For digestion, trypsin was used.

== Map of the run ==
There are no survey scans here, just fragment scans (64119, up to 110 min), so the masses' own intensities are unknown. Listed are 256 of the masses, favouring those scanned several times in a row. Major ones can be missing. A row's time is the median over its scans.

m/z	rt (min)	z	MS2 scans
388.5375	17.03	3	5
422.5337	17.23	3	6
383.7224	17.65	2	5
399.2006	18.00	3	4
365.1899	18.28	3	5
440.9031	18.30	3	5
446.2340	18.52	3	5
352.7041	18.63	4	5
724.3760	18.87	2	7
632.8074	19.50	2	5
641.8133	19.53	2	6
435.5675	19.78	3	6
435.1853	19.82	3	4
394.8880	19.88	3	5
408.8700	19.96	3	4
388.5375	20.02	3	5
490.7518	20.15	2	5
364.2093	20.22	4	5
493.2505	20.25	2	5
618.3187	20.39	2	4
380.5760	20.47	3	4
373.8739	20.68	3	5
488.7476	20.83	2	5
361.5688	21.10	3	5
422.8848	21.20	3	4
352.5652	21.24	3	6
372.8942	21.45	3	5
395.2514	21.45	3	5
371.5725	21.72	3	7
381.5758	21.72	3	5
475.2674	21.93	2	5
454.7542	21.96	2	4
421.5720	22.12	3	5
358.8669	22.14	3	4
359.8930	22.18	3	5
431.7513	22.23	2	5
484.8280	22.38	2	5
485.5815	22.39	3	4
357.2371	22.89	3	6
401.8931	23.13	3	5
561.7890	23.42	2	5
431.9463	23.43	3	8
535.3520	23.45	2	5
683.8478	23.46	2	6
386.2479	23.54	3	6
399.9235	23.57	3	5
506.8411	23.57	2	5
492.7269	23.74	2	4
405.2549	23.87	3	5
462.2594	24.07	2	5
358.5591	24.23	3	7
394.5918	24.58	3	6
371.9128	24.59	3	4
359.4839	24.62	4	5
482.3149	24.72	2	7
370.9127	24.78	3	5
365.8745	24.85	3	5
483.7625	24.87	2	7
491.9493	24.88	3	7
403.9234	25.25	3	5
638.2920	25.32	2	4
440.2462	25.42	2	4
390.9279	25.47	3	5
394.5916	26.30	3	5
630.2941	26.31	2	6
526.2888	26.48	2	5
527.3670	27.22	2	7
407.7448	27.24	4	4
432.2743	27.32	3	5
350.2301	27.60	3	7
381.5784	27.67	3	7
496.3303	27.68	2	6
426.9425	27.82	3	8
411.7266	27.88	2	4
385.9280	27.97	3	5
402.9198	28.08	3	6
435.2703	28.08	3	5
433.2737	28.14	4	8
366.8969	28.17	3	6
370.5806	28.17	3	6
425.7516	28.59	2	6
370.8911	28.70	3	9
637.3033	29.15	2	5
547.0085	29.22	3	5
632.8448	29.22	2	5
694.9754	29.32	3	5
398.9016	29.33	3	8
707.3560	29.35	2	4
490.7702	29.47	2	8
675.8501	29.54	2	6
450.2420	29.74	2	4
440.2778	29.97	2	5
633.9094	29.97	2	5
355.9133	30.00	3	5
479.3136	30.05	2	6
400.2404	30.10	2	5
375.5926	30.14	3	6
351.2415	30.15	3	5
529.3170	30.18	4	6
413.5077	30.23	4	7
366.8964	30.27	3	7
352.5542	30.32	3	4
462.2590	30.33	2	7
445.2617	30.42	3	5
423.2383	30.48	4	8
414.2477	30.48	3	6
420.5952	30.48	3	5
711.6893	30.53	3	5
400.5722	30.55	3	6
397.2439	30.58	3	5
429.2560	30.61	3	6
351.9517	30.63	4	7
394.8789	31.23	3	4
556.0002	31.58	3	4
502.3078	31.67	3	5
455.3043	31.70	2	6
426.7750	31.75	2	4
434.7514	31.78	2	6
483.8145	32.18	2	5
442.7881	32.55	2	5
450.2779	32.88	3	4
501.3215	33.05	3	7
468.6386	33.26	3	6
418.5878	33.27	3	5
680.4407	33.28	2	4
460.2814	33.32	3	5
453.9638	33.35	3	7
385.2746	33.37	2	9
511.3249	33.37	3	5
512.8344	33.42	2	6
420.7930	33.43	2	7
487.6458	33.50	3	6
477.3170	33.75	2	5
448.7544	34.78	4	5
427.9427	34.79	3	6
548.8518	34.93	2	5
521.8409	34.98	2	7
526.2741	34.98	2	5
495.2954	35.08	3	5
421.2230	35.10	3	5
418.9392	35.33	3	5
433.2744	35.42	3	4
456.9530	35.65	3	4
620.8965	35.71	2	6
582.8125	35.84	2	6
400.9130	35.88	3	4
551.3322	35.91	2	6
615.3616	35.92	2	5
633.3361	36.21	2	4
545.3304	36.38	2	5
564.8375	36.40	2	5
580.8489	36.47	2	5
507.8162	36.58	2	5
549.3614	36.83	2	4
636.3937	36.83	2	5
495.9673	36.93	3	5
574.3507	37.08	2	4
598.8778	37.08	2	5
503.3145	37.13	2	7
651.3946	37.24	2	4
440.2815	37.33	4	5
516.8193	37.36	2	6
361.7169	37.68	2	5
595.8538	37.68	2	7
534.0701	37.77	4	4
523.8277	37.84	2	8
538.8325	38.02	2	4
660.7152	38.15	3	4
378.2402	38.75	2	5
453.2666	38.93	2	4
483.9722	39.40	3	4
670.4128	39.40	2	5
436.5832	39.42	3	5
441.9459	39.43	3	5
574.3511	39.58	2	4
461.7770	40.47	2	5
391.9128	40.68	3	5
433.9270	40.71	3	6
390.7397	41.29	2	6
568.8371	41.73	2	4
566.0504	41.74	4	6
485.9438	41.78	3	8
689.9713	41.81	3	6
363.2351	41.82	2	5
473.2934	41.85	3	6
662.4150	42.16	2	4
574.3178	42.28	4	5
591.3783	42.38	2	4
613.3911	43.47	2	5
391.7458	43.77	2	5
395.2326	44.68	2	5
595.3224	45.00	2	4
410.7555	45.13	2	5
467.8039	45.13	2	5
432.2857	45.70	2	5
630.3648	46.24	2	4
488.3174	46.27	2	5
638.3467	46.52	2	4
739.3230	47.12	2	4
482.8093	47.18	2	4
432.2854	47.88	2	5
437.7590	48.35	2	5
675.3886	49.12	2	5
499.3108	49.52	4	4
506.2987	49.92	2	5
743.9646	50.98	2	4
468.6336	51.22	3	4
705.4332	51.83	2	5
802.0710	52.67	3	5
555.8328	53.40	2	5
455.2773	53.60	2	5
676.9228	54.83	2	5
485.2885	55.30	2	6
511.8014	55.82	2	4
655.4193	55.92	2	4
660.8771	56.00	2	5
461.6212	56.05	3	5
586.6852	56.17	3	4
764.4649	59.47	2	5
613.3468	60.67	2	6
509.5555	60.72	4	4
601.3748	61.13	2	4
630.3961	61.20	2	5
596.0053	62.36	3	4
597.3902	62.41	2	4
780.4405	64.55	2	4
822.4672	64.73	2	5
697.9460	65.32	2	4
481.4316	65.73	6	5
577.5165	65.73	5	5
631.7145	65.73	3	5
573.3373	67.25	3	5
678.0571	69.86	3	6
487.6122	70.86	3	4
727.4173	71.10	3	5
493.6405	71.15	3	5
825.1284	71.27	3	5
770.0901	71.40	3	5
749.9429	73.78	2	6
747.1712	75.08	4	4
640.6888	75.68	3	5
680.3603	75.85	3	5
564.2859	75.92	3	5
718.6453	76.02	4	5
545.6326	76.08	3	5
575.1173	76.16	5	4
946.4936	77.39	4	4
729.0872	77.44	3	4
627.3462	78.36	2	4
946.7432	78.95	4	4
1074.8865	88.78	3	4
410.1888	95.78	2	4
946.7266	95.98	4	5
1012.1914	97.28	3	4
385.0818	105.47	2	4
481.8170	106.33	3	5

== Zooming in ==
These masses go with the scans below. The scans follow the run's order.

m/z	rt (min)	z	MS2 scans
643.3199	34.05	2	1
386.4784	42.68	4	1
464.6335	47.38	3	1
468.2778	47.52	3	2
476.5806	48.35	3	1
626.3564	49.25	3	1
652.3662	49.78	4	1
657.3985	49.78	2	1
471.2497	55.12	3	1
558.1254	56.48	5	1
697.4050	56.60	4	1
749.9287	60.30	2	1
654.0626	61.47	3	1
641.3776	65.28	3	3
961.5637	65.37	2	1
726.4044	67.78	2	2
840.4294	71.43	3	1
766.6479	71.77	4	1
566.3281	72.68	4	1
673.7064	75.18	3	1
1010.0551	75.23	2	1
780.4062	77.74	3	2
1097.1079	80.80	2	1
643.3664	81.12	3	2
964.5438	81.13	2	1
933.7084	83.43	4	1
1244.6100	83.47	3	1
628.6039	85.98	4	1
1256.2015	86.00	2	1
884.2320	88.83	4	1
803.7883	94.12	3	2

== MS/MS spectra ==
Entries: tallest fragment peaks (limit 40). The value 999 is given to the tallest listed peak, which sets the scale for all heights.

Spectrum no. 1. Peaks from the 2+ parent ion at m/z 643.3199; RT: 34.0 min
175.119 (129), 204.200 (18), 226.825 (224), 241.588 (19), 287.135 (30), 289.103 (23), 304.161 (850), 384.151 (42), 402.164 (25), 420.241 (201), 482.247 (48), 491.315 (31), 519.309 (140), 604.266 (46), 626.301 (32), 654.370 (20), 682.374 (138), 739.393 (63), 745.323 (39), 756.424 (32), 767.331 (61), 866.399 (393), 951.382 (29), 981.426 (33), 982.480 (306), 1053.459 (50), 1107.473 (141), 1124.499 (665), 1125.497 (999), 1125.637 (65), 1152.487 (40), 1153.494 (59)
Proposed peptide: [TMTpro]-DVYGQDER
Estimated probability: 99%
Peak assignments: y1 (175.119); y2-17 (287.135); y2 (304.161); y3-17 (402.164); b1 (420.241); a2 (491.315); b2 (519.309); y5 (604.266); b3 (682.374); b4 (739.393); y6 (767.331); y7 (866.399); b6 (982.480)

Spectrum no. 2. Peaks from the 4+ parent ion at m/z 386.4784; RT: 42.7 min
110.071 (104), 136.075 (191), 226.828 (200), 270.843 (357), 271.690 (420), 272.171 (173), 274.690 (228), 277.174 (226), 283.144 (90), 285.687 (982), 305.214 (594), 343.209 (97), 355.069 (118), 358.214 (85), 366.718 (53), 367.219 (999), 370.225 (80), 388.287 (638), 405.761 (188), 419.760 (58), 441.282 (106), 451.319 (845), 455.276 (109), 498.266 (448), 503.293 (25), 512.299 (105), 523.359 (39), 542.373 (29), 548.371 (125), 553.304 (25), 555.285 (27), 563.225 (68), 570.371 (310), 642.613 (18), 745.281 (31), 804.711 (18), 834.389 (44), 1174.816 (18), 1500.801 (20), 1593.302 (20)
Proposed peptide: K[TMTpro]HYFDPK[TMTpro]
Estimated probability: 55%
Alternative assignments: [TMTpro]-KHYFDPK[TMTpro] - 15%
Peak assignments, taking the likeliest candidate: Imm-H (110.071); Imm-Y (136.075); y2^2 (274.690); b2-17^2 (277.174); b2^2 (285.687); intact tag (305.214); b3-18^2 (358.214); b3^2 (367.219); y1 (451.319); b5^2 (498.266); a2 (542.373); y2 (548.371); HYFD internal (563.225); b2 (570.371)

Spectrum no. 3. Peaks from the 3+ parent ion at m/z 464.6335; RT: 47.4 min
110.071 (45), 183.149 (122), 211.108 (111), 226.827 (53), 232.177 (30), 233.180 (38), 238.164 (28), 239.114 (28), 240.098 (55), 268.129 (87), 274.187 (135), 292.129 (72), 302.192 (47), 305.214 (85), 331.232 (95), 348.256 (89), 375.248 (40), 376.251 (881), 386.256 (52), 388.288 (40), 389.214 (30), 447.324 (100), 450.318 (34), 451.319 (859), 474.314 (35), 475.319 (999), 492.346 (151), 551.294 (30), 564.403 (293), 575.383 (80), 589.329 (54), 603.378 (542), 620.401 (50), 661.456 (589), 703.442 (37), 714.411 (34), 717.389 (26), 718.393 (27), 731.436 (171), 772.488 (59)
Proposed peptide: [TMTpro]-AVQQPIK[TMTpro]
Estimated probability: 99%
Peak assignments: intact tag (305.214); y3^2 (331.232); a1 (348.256); b1 (376.251); a2 (447.324); y1 (451.319); b2 (475.319); y2 (564.403); a3 (575.383); b3 (603.378); y3 (661.456); a4 (703.442); b4-17 (714.411); b4 (731.436); y4-17 (772.488)

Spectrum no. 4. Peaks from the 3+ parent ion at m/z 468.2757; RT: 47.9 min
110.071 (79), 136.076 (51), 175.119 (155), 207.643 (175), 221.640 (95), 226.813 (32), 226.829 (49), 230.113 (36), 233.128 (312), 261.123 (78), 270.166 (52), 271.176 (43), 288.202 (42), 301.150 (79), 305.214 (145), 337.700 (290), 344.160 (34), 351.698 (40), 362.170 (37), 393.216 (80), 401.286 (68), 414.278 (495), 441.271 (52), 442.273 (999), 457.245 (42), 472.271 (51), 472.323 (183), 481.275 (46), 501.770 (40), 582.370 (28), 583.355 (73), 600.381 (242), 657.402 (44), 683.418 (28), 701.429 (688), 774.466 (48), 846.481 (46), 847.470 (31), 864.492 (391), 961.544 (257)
Proposed peptide: [TMTpro]-HPYTQALLR
Estimated probability: 65%
Alternative assignments: [TMTpro]-HPYTQALIR - 35%
Peak assignments, taking the likeliest candidate: Imm-H (110.071); Imm-Y (136.076); y1 (175.119); b1^2 (221.640); TQ internal (230.113); PY-28 internal (233.128); PY internal (261.123); b2^2 (270.166); y2-17 (271.176); y2 (288.202); TQA internal (301.150); intact tag (305.214); PYT-18 internal (344.160); b3^2 (351.698); PYT internal (362.170); b4-18^2 (393.216); y3 (401.286); a1 (414.278); b1 (442.273); b5-18^2 (457.245); y8-18^2 (472.271); y4 (472.323); y8^2 (481.275); b6^2 (501.770); y5-17 (583.355); y5 (600.381); y6-18 (683.418); y6 (701.429); y7-18 (846.481); y7-17 (847.470); y7 (864.492); y8 (961.544)

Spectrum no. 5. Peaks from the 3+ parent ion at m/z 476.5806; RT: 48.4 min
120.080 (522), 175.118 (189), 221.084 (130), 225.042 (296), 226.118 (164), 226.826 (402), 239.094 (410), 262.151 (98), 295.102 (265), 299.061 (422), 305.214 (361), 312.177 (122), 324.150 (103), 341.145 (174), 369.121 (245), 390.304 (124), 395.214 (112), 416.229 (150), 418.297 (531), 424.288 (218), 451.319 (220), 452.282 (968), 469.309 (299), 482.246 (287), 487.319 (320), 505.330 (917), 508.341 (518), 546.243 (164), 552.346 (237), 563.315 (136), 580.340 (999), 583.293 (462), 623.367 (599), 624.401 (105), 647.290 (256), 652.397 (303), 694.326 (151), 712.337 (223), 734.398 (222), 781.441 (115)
Proposed peptide: [TMTpro]-LSFETSM[Oxidation]HR
Estimated probability: 99%
Peak assignments: Imm-F (120.080); y1 (175.118); intact tag (305.214); y2 (312.177); y5^2 (324.150); a1 (390.304); y3-64 (395.214); b1 (418.297); y4-64 (482.246); b2-18 (487.319); b2 (505.330); y4 (546.243); y5-64 (583.293); a3 (624.401); y5 (647.290); b3 (652.397); y6-64 (712.337); b4 (781.441)

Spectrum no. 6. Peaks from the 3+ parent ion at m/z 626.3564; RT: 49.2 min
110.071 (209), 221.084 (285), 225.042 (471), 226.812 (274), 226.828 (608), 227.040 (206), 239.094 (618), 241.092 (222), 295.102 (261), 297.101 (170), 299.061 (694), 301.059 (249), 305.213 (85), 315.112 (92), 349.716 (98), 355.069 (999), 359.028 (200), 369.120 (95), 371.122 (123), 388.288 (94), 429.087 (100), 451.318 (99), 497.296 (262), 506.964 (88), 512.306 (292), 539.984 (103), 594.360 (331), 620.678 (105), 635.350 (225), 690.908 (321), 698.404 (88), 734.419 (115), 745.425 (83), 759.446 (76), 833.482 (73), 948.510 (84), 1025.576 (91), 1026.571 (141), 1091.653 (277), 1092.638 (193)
Proposed peptide: none found

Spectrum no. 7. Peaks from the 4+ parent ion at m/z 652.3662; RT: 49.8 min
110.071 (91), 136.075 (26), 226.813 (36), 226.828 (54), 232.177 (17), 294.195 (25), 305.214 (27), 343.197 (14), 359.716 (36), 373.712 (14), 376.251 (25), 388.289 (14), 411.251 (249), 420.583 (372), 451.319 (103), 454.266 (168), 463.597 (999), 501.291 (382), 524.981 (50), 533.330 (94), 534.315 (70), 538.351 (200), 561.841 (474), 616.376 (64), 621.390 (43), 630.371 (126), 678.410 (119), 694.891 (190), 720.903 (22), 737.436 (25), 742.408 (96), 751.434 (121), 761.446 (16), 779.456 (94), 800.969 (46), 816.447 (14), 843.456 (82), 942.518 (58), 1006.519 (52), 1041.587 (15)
Proposed peptide: [TMTpro]-AK[TMTpro]DAAGHELVYTGM[Oxidation]SK[TMTpro]
Estimated probability: 99%
Peak assignments: Imm-H (110.071); Imm-Y (136.075); intact tag (305.214); y3^2 (343.197); b1 (376.251); b7^3 (420.583); y1 (451.319); b8^3 (463.597); b9^3 (501.291); b5^2 (533.330); b10^3 (534.315); y2 (538.351); b6^2 (561.841); y3-64 (621.390); b7^2 (630.371); y4-64 (678.410); b8^2 (694.891); y4 (742.408); b9^2 (751.434); y5-64 (779.456); b10^2 (800.969); y5 (843.456); y6-64 (942.518); y6 (1006.519); y7-64 (1041.587)

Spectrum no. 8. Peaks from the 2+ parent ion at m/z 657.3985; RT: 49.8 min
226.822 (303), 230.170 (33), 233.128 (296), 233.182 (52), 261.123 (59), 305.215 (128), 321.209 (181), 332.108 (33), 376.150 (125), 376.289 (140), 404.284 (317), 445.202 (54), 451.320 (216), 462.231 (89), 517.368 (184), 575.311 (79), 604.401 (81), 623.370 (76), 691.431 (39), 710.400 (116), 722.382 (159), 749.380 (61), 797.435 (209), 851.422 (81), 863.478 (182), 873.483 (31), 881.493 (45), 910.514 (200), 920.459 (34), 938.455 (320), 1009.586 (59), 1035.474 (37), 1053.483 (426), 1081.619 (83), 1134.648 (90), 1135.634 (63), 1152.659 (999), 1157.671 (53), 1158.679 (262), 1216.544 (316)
Proposed peptide: [TMTpro]-VLSSGDK[TMTpro]
Estimated probability: 99%
Peak assignments: intact tag (305.215); a1 (376.289); b1 (404.284); y1 (451.320); b2 (517.368); b3 (604.401); y3 (623.370); b4 (691.431); y4 (710.400); y5 (797.435); b6 (863.478); y6 (910.514)

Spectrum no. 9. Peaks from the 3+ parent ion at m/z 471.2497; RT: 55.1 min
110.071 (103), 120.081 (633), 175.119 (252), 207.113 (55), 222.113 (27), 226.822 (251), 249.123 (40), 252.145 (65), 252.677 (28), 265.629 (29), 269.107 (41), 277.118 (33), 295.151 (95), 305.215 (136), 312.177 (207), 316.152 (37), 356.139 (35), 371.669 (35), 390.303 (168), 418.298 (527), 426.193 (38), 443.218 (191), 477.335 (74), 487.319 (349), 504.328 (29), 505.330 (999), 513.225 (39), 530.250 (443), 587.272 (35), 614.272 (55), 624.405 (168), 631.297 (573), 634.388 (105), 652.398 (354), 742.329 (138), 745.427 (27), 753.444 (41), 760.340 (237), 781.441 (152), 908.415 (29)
Relative to scan 5, this peptide measures about 15.99 Da lighter. The peaks in common include that scan's b1, b2, b3, b4, y1 and y2. Moved by the same mass, divided by the ion's charge: that scan's y4 to 530.250, y5 to 631.297, y5^2 to 316.152.
Proposed peptide: [TMTpro]-LSFETSMHR
Estimated probability: 99%
Peak assignments: Imm-H (110.071); Imm-F (120.081); y1 (175.119); y3^2 (222.113); FE-28 internal (249.123); y4^2 (265.629); MH internal (269.107); FE internal (277.118); y2-17 (295.151); intact tag (305.215); y2 (312.177); y5^2 (316.152); SMH internal (356.139); y6-18^2 (371.669); a1 (390.303); b1 (418.298); y3-17 (426.193); y3 (443.218); a2 (477.335); b2-18 (487.319); b2 (505.330); y4-17 (513.225); y4 (530.250); y5-17 (614.272); a3 (624.405); y5 (631.297); b3-18 (634.388); b3 (652.398); y6-18 (742.329); a4 (753.444); y6 (760.340); b4 (781.441)

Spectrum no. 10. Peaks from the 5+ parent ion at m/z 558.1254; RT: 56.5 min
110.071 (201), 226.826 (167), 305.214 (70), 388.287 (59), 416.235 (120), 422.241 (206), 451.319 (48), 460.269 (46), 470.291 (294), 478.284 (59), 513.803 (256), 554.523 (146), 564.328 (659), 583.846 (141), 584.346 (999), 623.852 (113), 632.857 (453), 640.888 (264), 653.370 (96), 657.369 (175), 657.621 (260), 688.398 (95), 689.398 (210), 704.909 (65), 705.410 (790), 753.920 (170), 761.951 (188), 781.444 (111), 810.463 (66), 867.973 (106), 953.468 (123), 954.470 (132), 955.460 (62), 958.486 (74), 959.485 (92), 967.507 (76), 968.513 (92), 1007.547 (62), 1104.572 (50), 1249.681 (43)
Proposed peptide: [TMTpro]-SK[TMTpro]DIDIELHTAGQYK[TMTpro]R
Estimated probability: 99%
Peak assignments: Imm-H (110.071); intact tag (305.214); y8^3 (422.241); b3^2 (470.291); y5^2 (478.284); y6^2 (513.803); precursor-18^5 (554.523); y7^2 (564.328); b5^2 (584.346); y8-18^2 (623.852); y8^2 (632.857); b6^2 (640.888); y9^2 (689.398); b7^2 (705.410); y10^2 (753.920); b8^2 (761.951); y11^2 (810.463); y12^2 (867.973)

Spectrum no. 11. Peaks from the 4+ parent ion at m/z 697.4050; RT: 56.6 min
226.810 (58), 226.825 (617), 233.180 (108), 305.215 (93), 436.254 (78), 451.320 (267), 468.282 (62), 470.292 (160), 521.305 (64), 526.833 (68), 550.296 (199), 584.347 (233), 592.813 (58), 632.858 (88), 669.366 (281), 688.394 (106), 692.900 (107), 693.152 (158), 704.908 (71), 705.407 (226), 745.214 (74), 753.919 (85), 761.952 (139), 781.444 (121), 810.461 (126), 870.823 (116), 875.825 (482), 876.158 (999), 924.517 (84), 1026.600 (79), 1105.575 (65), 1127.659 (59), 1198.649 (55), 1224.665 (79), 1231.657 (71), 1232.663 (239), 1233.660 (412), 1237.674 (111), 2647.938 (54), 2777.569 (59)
The same neutral mass as scan 10, in a different charge state and at about the same time. Shared peaks include that scan's b3^2, b5^2, b7^2, b8^2, y8^2, y10^2 and y11^2.
Proposed peptide: [TMTpro]-SK[TMTpro]DIDIELHTAGQYK[TMTpro]R
Estimated probability: 99%
Peak assignments: intact tag (305.215); b3^2 (470.292); b4^2 (526.833); b5^2 (584.347); y8^2 (632.858); precursor-18^4 (692.900); precursor-17^4 (693.152); b7^2 (705.407); y10^2 (753.919); b8^2 (761.952); y11^2 (810.461); y13^2 (924.517); y6 (1026.600); y7 (1127.659)

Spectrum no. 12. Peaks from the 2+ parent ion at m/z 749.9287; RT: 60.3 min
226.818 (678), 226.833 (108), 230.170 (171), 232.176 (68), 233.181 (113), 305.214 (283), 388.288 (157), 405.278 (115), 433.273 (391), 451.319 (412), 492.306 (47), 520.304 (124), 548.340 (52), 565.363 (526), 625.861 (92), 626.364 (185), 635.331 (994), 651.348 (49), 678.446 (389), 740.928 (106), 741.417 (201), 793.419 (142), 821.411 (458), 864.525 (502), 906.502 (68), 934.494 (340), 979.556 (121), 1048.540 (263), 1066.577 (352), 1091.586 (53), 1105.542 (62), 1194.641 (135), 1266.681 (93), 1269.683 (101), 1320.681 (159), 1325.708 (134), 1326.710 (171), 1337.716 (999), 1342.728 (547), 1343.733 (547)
Proposed peptide: [TMTpro]-QSDWLNK[TMTpro]
Estimated probability: 99%
Peak assignments: intact tag (305.214); a1 (405.278); b1 (433.273); y1 (451.319); a2 (492.306); b2 (520.304); y2-17 (548.340); y2 (565.363); b3 (635.331); y3 (678.446); precursor-18^2 (740.928); precursor-17^2 (741.417); a4 (793.419); b4 (821.411); y4 (864.525); a5 (906.502); b5 (934.494); y5 (979.556); b6 (1048.540); y6 (1066.577)

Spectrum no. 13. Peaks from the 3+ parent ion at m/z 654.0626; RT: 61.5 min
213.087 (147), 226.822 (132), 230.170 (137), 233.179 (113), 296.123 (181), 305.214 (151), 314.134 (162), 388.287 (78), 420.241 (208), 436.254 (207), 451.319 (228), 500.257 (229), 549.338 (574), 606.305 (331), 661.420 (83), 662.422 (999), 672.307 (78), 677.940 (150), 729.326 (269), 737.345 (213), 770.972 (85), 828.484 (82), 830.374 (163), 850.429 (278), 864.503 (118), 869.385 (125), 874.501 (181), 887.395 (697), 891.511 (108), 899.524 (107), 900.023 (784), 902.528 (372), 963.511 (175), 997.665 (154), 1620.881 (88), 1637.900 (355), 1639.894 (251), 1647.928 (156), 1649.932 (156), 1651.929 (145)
Proposed peptide: [TMTpro]-DADMLINK[TMTpro]K[TMTpro]
Estimated probability: 99%
Peak assignments: intact tag (305.214); b1 (420.241); y1 (451.319); b3 (606.305); y6^2 (677.940); b4 (737.345); y8^2 (770.972); b5 (850.429); b6 (963.511); y3 (997.665)
Probably co-isolated: [TMTpro]-MLLPDTVGTGGDSHTR (3+), giving y4 (500.257); b2 (549.338); b3 (662.422); y6 (672.307); y7 (729.326); y8 (830.374); b5 (874.501); y9 (887.395)

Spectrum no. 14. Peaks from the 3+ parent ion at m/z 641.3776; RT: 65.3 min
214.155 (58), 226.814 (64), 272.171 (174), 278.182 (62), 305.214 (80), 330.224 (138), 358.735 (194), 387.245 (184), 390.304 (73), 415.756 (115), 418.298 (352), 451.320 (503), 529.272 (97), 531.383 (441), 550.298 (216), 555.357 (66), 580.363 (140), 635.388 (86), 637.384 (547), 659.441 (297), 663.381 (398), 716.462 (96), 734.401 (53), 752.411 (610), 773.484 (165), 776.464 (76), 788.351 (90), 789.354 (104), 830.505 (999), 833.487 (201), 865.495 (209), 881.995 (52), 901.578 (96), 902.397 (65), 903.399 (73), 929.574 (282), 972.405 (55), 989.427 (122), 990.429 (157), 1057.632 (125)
Proposed peptide: [TMTpro]-LIQGGGVQIDGEK[TMTpro]
Estimated probability: 99%
Peak assignments: intact tag (305.214); a1 (390.304); b1 (418.298); y1 (451.320); b2 (531.383); y2 (580.363); y3 (637.384); b3 (659.441); b4 (716.462); y4-18 (734.401); y4 (752.411); b5 (773.484); b6 (830.505); y5 (865.495); a7 (901.578); b7 (929.574); b8 (1057.632)
Probably co-isolated: [TMTpro]-MGGLLGVSNGSDQEPR (3+), giving y2 (272.171); y4 (529.272); b3 (550.298); b4 (663.381); b5 (776.464); y7 (788.351); b6 (833.487); y8 (902.397); y9 (989.427)

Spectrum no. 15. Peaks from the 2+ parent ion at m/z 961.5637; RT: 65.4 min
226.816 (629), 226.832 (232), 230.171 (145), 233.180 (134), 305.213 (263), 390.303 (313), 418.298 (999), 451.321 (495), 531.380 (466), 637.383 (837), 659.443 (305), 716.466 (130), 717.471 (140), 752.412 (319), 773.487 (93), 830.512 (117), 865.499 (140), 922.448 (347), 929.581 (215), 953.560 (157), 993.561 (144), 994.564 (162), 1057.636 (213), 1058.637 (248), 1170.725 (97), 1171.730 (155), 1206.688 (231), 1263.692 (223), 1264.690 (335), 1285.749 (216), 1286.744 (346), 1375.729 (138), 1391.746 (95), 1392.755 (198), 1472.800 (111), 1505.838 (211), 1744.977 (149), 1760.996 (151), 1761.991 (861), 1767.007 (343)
Same neutral mass as scan 14, in a different charge state and at about the same time. The peaks in common include that scan's b5, b6, b7, b8, y1, y3, y4 and y5.
Proposed peptide: [TMTpro]-LIQGGGVQIDGEK[TMTpro]
Estimated probability: 99%
Peak assignments: intact tag (305.213); a1 (390.303); b1 (418.298); y1 (451.321); b2 (531.380); y3 (637.383); b3 (659.443); b4 (716.466); y4 (752.412); b5 (773.487); b6 (830.512); y5 (865.499); b7 (929.581); y6 (993.561); y6 M+1 (994.564); b8 (1057.636); b8 M+1 (1058.637); b9 (1170.725); y9 (1206.688); y10 (1263.692); y10 M+1 (1264.690); b10 (1285.749); y11 (1391.746)

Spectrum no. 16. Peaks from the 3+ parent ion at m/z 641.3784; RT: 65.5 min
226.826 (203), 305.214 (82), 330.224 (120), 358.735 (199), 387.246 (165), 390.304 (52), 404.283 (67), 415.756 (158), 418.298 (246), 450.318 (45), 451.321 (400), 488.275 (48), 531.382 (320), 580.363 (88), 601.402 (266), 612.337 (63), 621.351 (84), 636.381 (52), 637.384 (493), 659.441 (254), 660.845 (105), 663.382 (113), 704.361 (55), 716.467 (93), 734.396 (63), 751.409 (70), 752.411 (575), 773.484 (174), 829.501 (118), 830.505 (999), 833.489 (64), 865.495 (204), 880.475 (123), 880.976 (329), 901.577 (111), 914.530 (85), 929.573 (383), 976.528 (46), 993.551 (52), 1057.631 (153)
The same neutral mass as scan 15, at another charge and at about the same time. Shared peaks include scan 15's b6, b7, b8, y1, y3, y4, y5 and y6.
Proposed peptide: [TMTpro]-LIQGGGVQIDGEK[TMTpro]
Estimated probability: 99%
Peak assignments: intact tag (305.214); a1 (390.304); b1 (418.298); y1 (451.321); y6-18^2 (488.275); b2 (531.382); y2 (580.363); y3 (637.384); b3 (659.441); b4 (716.467); y4-18 (734.396); y4 (752.411); b5 (773.484); b6 (830.505); y5 (865.495); a7 (901.577); b7 (929.573); y6-17 (976.528); y6 (993.551); b8 (1057.631)

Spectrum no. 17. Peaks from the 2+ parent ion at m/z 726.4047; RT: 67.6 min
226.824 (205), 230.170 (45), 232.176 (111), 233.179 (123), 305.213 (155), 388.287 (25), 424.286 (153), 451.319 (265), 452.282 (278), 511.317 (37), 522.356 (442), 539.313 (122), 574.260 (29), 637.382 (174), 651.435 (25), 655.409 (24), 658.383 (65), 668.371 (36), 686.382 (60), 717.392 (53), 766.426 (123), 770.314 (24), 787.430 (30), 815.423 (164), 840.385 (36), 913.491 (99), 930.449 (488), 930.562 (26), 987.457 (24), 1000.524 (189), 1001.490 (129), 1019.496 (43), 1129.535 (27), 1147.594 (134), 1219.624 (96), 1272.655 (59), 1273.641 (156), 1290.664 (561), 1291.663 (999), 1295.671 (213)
Proposed peptide: [TMTpro]-FSFEDAK[TMTpro]
Estimated probability: 99%
Peak assignments: intact tag (305.213); a1 (424.286); y1 (451.319); b1 (452.282); a2 (511.317); y2 (522.356); b2 (539.313); y3 (637.382); a3 (658.383); b3-18 (668.371); b3 (686.382); precursor-18^2 (717.392); y4 (766.426); a4 (787.430); b4 (815.423); y5 (913.491); b5 (930.449); y6 (1000.524); b6 (1001.490)

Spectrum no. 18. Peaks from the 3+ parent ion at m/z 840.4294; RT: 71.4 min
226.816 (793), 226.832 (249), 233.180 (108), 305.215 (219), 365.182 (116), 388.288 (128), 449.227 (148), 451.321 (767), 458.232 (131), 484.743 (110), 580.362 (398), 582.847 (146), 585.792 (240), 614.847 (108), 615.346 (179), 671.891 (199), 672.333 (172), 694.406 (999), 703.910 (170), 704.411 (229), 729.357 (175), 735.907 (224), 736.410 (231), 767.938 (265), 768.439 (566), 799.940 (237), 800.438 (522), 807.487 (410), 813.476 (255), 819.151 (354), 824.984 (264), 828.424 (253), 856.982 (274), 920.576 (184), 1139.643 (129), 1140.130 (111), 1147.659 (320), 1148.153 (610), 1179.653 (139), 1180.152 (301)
Proposed peptide: [TMTpro]-M[Oxidation]GYGVSATTGTANFFNEK[TMTpro]
Estimated probability: 90%
Peak assignments: intact tag (305.215); y1 (451.321); y2 (580.362); b3 (672.333); y3 (694.406); b4 (729.357); b5 (828.424)

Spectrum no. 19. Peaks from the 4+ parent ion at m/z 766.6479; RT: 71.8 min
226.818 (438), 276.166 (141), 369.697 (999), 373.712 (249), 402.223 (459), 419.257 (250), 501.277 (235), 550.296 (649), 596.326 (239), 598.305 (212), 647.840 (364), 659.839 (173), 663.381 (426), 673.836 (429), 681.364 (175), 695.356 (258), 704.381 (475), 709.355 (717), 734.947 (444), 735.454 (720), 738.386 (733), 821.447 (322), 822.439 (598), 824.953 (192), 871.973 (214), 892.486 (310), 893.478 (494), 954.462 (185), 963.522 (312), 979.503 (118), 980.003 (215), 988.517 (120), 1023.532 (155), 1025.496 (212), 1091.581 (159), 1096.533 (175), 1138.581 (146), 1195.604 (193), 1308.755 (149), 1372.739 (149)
Proposed peptide: no confident match

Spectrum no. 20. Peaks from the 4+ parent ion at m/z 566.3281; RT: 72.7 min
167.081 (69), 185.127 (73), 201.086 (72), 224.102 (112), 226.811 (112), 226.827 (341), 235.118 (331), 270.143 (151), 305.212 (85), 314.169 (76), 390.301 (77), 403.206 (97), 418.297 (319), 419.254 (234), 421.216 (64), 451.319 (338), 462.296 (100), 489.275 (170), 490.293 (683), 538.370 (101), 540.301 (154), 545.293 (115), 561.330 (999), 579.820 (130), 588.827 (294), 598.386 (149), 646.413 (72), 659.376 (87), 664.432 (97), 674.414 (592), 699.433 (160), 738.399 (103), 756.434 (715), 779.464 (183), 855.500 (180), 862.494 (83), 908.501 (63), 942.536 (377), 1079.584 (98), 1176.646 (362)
Proposed peptide: [TMTpro]-NAALLAEVPHSVPAVTVNR
Estimated probability: 99%
Peak assignments: AL internal (185.127); AE internal (201.086); PH internal (235.118); intact tag (305.212); LAE internal (314.169); b1 (419.254); VPHS internal (421.216); a2 (462.296); y4 (489.275); b2 (490.293); y10^2 (540.301); b3 (561.330); y11-18^2 (579.820); y11^2 (588.827); y6 (659.376); b4 (674.414); y14^2 (738.399); y7 (756.434); y8 (855.500); y9 (942.536); y10 (1079.584); y11 (1176.646)

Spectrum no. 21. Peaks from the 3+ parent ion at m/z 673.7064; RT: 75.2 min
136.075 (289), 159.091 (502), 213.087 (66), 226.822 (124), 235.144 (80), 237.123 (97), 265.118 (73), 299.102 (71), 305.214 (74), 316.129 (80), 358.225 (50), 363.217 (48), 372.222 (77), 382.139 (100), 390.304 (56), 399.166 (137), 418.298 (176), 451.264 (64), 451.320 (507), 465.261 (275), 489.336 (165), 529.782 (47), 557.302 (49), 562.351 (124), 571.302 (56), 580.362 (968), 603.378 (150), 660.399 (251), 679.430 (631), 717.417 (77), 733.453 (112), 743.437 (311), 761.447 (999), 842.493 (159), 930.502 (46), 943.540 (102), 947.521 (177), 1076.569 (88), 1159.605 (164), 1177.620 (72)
Proposed peptide: [TMTpro]-LANGTWETYVEK[TMTpro]
Estimated probability: 99%
Peak assignments: Imm-Y (136.075); Imm-W (159.091); TY-28 internal (237.123); TY internal (265.118); intact tag (305.214); WE internal (316.129); a1 (390.304); b1 (418.298); y1 (451.320); b2 (489.336); y2-18 (562.351); y2 (580.362); b3 (603.378); b4 (660.399); y3 (679.430); a5 (733.453); b5-18 (743.437); b5 (761.447); y4 (842.493); b6-17 (930.502); y5 (943.540); b6 (947.521); b7 (1076.569); b8-18 (1159.605); b8 (1177.620)

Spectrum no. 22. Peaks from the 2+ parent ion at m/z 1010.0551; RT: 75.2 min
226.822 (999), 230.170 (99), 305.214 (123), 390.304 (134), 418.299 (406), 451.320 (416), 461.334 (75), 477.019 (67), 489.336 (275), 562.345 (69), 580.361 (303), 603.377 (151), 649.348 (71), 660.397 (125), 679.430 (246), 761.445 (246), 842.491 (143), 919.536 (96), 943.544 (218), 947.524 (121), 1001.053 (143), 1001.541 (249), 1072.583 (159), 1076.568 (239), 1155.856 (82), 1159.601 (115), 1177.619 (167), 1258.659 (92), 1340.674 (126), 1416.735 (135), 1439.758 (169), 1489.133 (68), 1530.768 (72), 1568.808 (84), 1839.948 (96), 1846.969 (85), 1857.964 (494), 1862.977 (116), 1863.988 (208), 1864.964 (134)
Same neutral mass as scan 21, in a different charge state and at about the same time. The peaks in common include scan 21's b6, b7, b8, y1, y2, y3, y4 and y5.
Proposed peptide: [TMTpro]-LANGTWETYVEK[TMTpro]
Estimated probability: 99%
Peak assignments: intact tag (305.214); a1 (390.304); b1 (418.299); y1 (451.320); a2 (461.334); b2 (489.336); y2-18 (562.345); y2 (580.361); b3 (603.377); b4 (660.397); y3 (679.430); b5 (761.445); y4 (842.491); a6 (919.536); y5 (943.544); b6 (947.524); precursor-18^2 (1001.053); precursor-17^2 (1001.541); y6 (1072.583); b7 (1076.568); b8-18 (1159.601); b8 (1177.619); y7 (1258.659); b9 (1340.674); y9 (1416.735); b10 (1439.758); y10 (1530.768); b11 (1568.808)

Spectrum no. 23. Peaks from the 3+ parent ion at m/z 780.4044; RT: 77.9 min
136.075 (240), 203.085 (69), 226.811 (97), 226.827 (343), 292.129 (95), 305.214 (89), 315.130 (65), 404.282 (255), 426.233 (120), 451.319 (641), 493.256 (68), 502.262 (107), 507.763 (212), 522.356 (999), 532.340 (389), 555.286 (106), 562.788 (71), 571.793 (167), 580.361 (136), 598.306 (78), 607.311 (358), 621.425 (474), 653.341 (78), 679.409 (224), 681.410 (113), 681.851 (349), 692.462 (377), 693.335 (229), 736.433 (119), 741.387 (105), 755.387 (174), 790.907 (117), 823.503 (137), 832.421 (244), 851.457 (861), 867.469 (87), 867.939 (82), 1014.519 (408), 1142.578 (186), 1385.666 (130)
Proposed peptide: [TMTpro]-VQFGDYQAN[Deamidated]GMMAVAK[TMTpro]
Estimated probability: 95%
Peak assignments: Imm-Y (136.075); MA internal (203.085); YQ internal (292.129); intact tag (305.214); QAN[Deamidated] internal (315.130); b1 (404.282); y1 (451.319); y2 (522.356); b2 (532.340); y8-17^2 (555.286); y3 (621.425); b3 (679.409); y4 (692.462); b4 (736.433); y5 (823.503); b5 (851.457); b6 (1014.519); b7 (1142.578); b10 (1385.666)

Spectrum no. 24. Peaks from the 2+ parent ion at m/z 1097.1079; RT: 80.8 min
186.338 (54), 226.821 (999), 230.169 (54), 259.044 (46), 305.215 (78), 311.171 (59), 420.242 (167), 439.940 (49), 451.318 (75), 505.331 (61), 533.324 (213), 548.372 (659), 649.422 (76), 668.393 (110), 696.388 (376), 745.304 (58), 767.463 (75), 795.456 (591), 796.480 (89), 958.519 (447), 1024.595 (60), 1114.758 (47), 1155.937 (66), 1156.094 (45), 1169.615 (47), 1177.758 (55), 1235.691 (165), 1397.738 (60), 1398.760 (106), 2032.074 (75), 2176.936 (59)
Proposed peptide: [TMTpro]-DIYVYPNVQ[Deamidated]FTPK[TMTpro]
Estimated probability: 98%
Peak assignments: intact tag (305.215); PNV internal (311.171); b1 (420.242); y1 (451.318); a2 (505.331); b2 (533.324); y2 (548.372); y3 (649.422); a3 (668.393); b3 (696.388); a4 (767.463); b4 (795.456); y4 (796.480); b5 (958.519); y6 (1024.595); b7 (1169.615); y8 (1235.691); b9 (1397.738); y9 (1398.760)

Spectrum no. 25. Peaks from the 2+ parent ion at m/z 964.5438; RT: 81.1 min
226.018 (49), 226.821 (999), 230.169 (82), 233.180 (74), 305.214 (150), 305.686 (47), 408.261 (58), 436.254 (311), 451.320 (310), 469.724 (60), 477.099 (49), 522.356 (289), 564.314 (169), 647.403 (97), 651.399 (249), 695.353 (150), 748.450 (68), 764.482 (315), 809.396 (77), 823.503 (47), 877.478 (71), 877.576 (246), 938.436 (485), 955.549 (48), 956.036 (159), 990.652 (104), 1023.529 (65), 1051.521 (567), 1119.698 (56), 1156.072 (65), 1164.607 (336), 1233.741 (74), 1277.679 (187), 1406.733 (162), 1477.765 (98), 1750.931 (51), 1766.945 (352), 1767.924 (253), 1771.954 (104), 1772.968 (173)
Proposed peptide: [TMTpro]-MQMNEIILEAK[TMTpro]
Estimated probability: 99%
Peak assignments: intact tag (305.214); a1 (408.261); b1 (436.254); y1 (451.320); y2 (522.356); b2 (564.314); y3 (651.399); b3 (695.353); y4 (764.482); b4 (809.396); b5 (938.436); precursor-17^2 (956.036); y6 (990.652); a6 (1023.529); b6 (1051.521); y7 (1119.698); b7 (1164.607); y8 (1233.741); b9 (1406.733); b10 (1477.765)

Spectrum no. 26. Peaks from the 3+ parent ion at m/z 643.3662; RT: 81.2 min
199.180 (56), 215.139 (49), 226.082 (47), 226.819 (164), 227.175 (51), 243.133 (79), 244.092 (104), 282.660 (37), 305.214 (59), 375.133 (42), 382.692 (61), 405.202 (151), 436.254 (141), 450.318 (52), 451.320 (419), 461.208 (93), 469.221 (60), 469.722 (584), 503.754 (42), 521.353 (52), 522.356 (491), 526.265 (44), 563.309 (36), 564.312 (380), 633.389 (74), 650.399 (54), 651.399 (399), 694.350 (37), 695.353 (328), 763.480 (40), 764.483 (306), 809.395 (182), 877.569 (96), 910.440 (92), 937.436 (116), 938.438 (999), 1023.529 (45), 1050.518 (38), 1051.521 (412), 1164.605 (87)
The same neutral mass as scan 25, in a different charge state and at about the same time. The peaks in common include that scan's b4, b5, b6, b7, y1, y2, y3 and y4.
Proposed peptide: [TMTpro]-MQMNEIILEAK[TMTpro]
Estimated probability: 99%
Peak assignments: II-28 internal (199.180); EI-28 internal (215.139); NE-18 internal (226.082); II internal (227.175); EI internal (243.133); NE internal (244.092); intact tag (305.214); MNE internal (375.133); b1 (436.254); y1 (451.320); y2 (522.356); b2 (564.312); y3-18 (633.389); y3 (651.399); b3 (695.353); y4 (764.483); b4 (809.395); y5 (877.569); a5 (910.440); b5 (938.438); a6 (1023.529); b6 (1051.521); b7 (1164.605)

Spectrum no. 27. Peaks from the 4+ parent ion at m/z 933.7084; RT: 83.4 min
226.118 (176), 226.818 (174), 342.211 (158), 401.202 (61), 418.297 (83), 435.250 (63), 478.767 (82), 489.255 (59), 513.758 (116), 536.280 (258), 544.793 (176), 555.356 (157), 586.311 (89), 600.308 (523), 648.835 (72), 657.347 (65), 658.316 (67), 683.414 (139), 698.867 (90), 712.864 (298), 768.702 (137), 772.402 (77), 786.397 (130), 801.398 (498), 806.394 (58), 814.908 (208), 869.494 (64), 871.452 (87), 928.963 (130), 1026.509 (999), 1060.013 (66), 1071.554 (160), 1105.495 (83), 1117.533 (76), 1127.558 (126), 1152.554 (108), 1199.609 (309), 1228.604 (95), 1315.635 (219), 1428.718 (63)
Proposed peptide: [TMTpro]-LHQWSDQPQFGLDFDNALSTTPQPNTWQR
Estimated probability: 99%
Peak assignments: QP internal (226.118); b3^2 (342.211); y6^2 (401.202); b1 (418.297); b4^2 (435.250); b5^2 (478.767); y3 (489.255); y8^2 (513.758); b6^2 (536.280); b2 (555.356); b7^2 (600.308); b8^2 (648.835); y11^2 (658.316); b3 (683.414); b9^2 (712.864); b10^2 (786.397); y6 (801.398); b11-17^2 (806.394); b11^2 (814.908); b4 (869.494); b12^2 (871.452); b13^2 (928.963); y8 (1026.509); b15^2 (1060.013); b6 (1071.554); y9 (1127.558); b17^2 (1152.554); b7 (1199.609); y10 (1228.604); y11 (1315.635); y12 (1428.718)

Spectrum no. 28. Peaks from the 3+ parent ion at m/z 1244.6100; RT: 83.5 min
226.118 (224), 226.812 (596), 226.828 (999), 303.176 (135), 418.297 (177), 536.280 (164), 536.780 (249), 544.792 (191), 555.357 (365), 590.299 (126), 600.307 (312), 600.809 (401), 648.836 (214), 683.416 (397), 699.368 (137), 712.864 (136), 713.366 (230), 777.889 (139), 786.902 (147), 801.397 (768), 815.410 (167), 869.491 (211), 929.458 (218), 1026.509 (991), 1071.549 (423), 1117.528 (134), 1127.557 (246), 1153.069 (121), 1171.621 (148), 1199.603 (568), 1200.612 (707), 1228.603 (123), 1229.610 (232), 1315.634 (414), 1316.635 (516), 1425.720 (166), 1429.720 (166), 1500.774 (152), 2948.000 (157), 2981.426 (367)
Same neutral mass as scan 27, at another charge and at about the same time. The peaks in common include that scan's b7^2, b8^2, b9^2, y6, y8, y9, y10 and y11.
Proposed peptide: [TMTpro]-LHQWSDQPQFGLDFDNALSTTPQPNTWQR
Estimated probability: 99%
Peak assignments: QP internal (226.118); y2 (303.176); b1 (418.297); b6^2 (536.280); b2 (555.357); y4 (590.299); b7^2 (600.307); b7^2 M+1 (600.809); b8^2 (648.836); b3 (683.416); b9^2 (712.864); b9^2 M+1 (713.366); b10-17^2 (777.889); y6 (801.397); b4 (869.491); y7 (929.458); y8 (1026.509); b6 (1071.549); y9 (1127.557); a7 (1171.621); b7 (1199.603); b7 M+1 (1200.612); y10 (1228.603); y11 (1315.634); y11 M+1 (1316.635)

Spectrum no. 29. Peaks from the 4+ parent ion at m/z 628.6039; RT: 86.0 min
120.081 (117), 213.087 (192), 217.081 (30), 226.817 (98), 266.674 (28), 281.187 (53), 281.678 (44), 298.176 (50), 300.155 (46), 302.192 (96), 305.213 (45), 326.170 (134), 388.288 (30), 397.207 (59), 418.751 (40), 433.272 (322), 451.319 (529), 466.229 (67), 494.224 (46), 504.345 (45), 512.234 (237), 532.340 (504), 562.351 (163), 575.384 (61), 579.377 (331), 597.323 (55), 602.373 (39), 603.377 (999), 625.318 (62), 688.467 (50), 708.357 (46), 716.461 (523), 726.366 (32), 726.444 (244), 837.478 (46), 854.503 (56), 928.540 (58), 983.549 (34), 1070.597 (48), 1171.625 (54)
Proposed peptide: [TMTpro]-QVAIPDIADLTSEQFQK[TMTpro]
Estimated probability: 99%
Peak assignments: Imm-F (120.081); PD internal (213.087); SE internal (217.081); y2-17^2 (281.678); DIA internal (300.155); intact tag (305.213); IPD internal (326.170); AIPD internal (397.207); b1 (433.272); y1 (451.319); a2 (504.345); PDIAD internal (512.234); b2 (532.340); y2-17 (562.351); a3 (575.384); y2 (579.377); b3 (603.377); PDIADL internal (625.318); a4 (688.467); b4 (716.461); y3 (726.444); y4-17 (837.478); y4 (854.503); b6 (928.540); y5 (983.549); y7 (1171.625)

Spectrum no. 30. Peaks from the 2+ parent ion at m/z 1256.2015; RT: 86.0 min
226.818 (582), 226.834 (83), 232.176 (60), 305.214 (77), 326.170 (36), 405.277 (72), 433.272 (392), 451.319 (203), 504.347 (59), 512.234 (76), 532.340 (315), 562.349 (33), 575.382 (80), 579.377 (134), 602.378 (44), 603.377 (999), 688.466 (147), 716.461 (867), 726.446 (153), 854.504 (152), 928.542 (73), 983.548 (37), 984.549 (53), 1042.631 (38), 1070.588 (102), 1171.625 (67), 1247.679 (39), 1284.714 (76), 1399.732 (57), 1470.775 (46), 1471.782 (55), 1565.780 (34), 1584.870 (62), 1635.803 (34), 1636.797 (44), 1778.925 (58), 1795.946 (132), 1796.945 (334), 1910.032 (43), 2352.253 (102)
Same neutral mass as scan 29, in a different charge state and at about the same time. Shared peaks include scan 29's b4, b6, y1, y2, y3, y4, y5 and y7.
Proposed peptide: [TMTpro]-QVAIPDIADLTSEQFQK[TMTpro]
Estimated probability: 99%
Peak assignments: intact tag (305.214); IPD internal (326.170); a1 (405.277); b1 (433.272); y1 (451.319); a2 (504.347); PDIAD internal (512.234); b2 (532.340); y2-17 (562.349); a3 (575.382); y2 (579.377); b3 (603.377); a4 (688.466); b4 (716.461); y3 (726.446); y4 (854.504); b6 (928.542); y5 (983.548); y6 (1070.588); y7 (1171.625); precursor-17^2 (1247.679); y8 (1284.714); y9 (1399.732); y10 (1470.775); y10 M+1 (1471.782); y13-17 (1778.925); y13 (1795.946)

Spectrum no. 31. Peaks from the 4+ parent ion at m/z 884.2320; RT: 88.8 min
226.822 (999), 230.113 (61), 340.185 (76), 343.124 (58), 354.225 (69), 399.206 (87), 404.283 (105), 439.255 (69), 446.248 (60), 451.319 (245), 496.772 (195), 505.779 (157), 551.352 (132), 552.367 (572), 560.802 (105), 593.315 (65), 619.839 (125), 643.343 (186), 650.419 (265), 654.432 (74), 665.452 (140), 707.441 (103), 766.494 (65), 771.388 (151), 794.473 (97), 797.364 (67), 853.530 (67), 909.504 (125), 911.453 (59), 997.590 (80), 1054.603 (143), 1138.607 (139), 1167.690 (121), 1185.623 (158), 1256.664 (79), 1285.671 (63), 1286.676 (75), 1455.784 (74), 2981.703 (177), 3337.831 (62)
Proposed peptide: [TMTpro]-VFVGSDTQFVAPIEVGDDAIIGSGSTITK[TMTpro] via the M+2 peak
Estimated probability: 99%
Peak assignments: TQ internal (230.113); PIE internal (340.185); b1 (404.283); PIEV internal (439.255); y1 (451.319); b2 (551.352); y2 (552.367); b3 (650.419); y3 (665.452); b4 (707.441); y4 (766.494); b5 (794.473); y5 (853.530); b6 (909.504); y7 (997.590); y8 (1054.603); b8 (1138.607); y9 (1167.690); b9 (1285.671); b9 M+1 (1286.676); b11 (1455.784)

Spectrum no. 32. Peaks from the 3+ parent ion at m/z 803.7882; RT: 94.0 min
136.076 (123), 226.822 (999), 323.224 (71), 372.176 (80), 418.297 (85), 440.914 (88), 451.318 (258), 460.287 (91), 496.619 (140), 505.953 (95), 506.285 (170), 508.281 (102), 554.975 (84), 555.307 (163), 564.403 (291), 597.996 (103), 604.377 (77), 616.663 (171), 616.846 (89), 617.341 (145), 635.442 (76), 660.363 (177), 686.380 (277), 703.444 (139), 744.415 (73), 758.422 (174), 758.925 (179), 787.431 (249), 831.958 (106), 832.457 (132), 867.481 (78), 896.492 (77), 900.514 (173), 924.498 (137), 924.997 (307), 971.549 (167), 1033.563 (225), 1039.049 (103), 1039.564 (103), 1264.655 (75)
Proposed peptide: [TMTpro]-IWVNSELEEIEQALK[TMTpro]
Estimated probability: 99%
Peak assignments: b1 (418.297); y1 (451.318); y2 (564.403); b2 (604.377); y3 (635.442); b3 (703.444); y10-18^2 (744.415); b6 (1033.563)

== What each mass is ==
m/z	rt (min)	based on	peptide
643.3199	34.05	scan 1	[TMTpro]-DVYGQDER
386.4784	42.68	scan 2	K[TMTpro]HYFDPK[TMTpro] (uncertain)
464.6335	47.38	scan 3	[TMTpro]-AVQQPIK[TMTpro]
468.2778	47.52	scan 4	[TMTpro]-HPYTQALLR (I or L uncertain)
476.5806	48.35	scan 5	[TMTpro]-LSFETSM[Oxidation]HR
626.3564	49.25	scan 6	unknown
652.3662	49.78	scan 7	[TMTpro]-AK[TMTpro]DAAGHELVYTGM[Oxidation]SK[TMTpro]
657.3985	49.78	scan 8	[TMTpro]-VLSSGDK[TMTpro]
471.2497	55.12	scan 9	[TMTpro]-LSFETSMHR
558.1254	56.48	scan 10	[TMTpro]-SK[TMTpro]DIDIELHTAGQYK[TMTpro]R
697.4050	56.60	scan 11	[TMTpro]-SK[TMTpro]DIDIELHTAGQYK[TMTpro]R
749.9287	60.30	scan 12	[TMTpro]-QSDWLNK[TMTpro]
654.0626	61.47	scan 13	[TMTpro]-DADMLINK[TMTpro]K[TMTpro]
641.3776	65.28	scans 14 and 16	[TMTpro]-LIQGGGVQIDGEK[TMTpro]
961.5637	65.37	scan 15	[TMTpro]-LIQGGGVQIDGEK[TMTpro]
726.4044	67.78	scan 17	[TMTpro]-FSFEDAK[TMTpro]
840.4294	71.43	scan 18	[TMTpro]-M[Oxidation]GYGVSATTGTANFFNEK[TMTpro]
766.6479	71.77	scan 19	unknown
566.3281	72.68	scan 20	[TMTpro]-NAALLAEVPHSVPAVTVNR
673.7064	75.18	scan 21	[TMTpro]-LANGTWETYVEK[TMTpro]
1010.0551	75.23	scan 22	[TMTpro]-LANGTWETYVEK[TMTpro]
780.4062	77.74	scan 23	[TMTpro]-VQFGDYQAN[Deamidated]GMMAVAK[TMTpro]
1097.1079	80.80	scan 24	[TMTpro]-DIYVYPNVQ[Deamidated]FTPK[TMTpro]
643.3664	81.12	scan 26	[TMTpro]-MQMNEIILEAK[TMTpro]
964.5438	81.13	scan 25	[TMTpro]-MQMNEIILEAK[TMTpro]
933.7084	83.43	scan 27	[TMTpro]-LHQWSDQPQFGLDFDNALSTTPQPNTWQR
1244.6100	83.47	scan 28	[TMTpro]-LHQWSDQPQFGLDFDNALSTTPQPNTWQR
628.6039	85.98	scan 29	[TMTpro]-QVAIPDIADLTSEQFQK[TMTpro]
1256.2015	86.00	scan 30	[TMTpro]-QVAIPDIADLTSEQFQK[TMTpro]
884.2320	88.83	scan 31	[TMTpro]-VFVGSDTQFVAPIEVGDDAIIGSGSTITK[TMTpro] via the M+2 peak
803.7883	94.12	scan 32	[TMTpro]-IWVNSELEEIEQALK[TMTpro]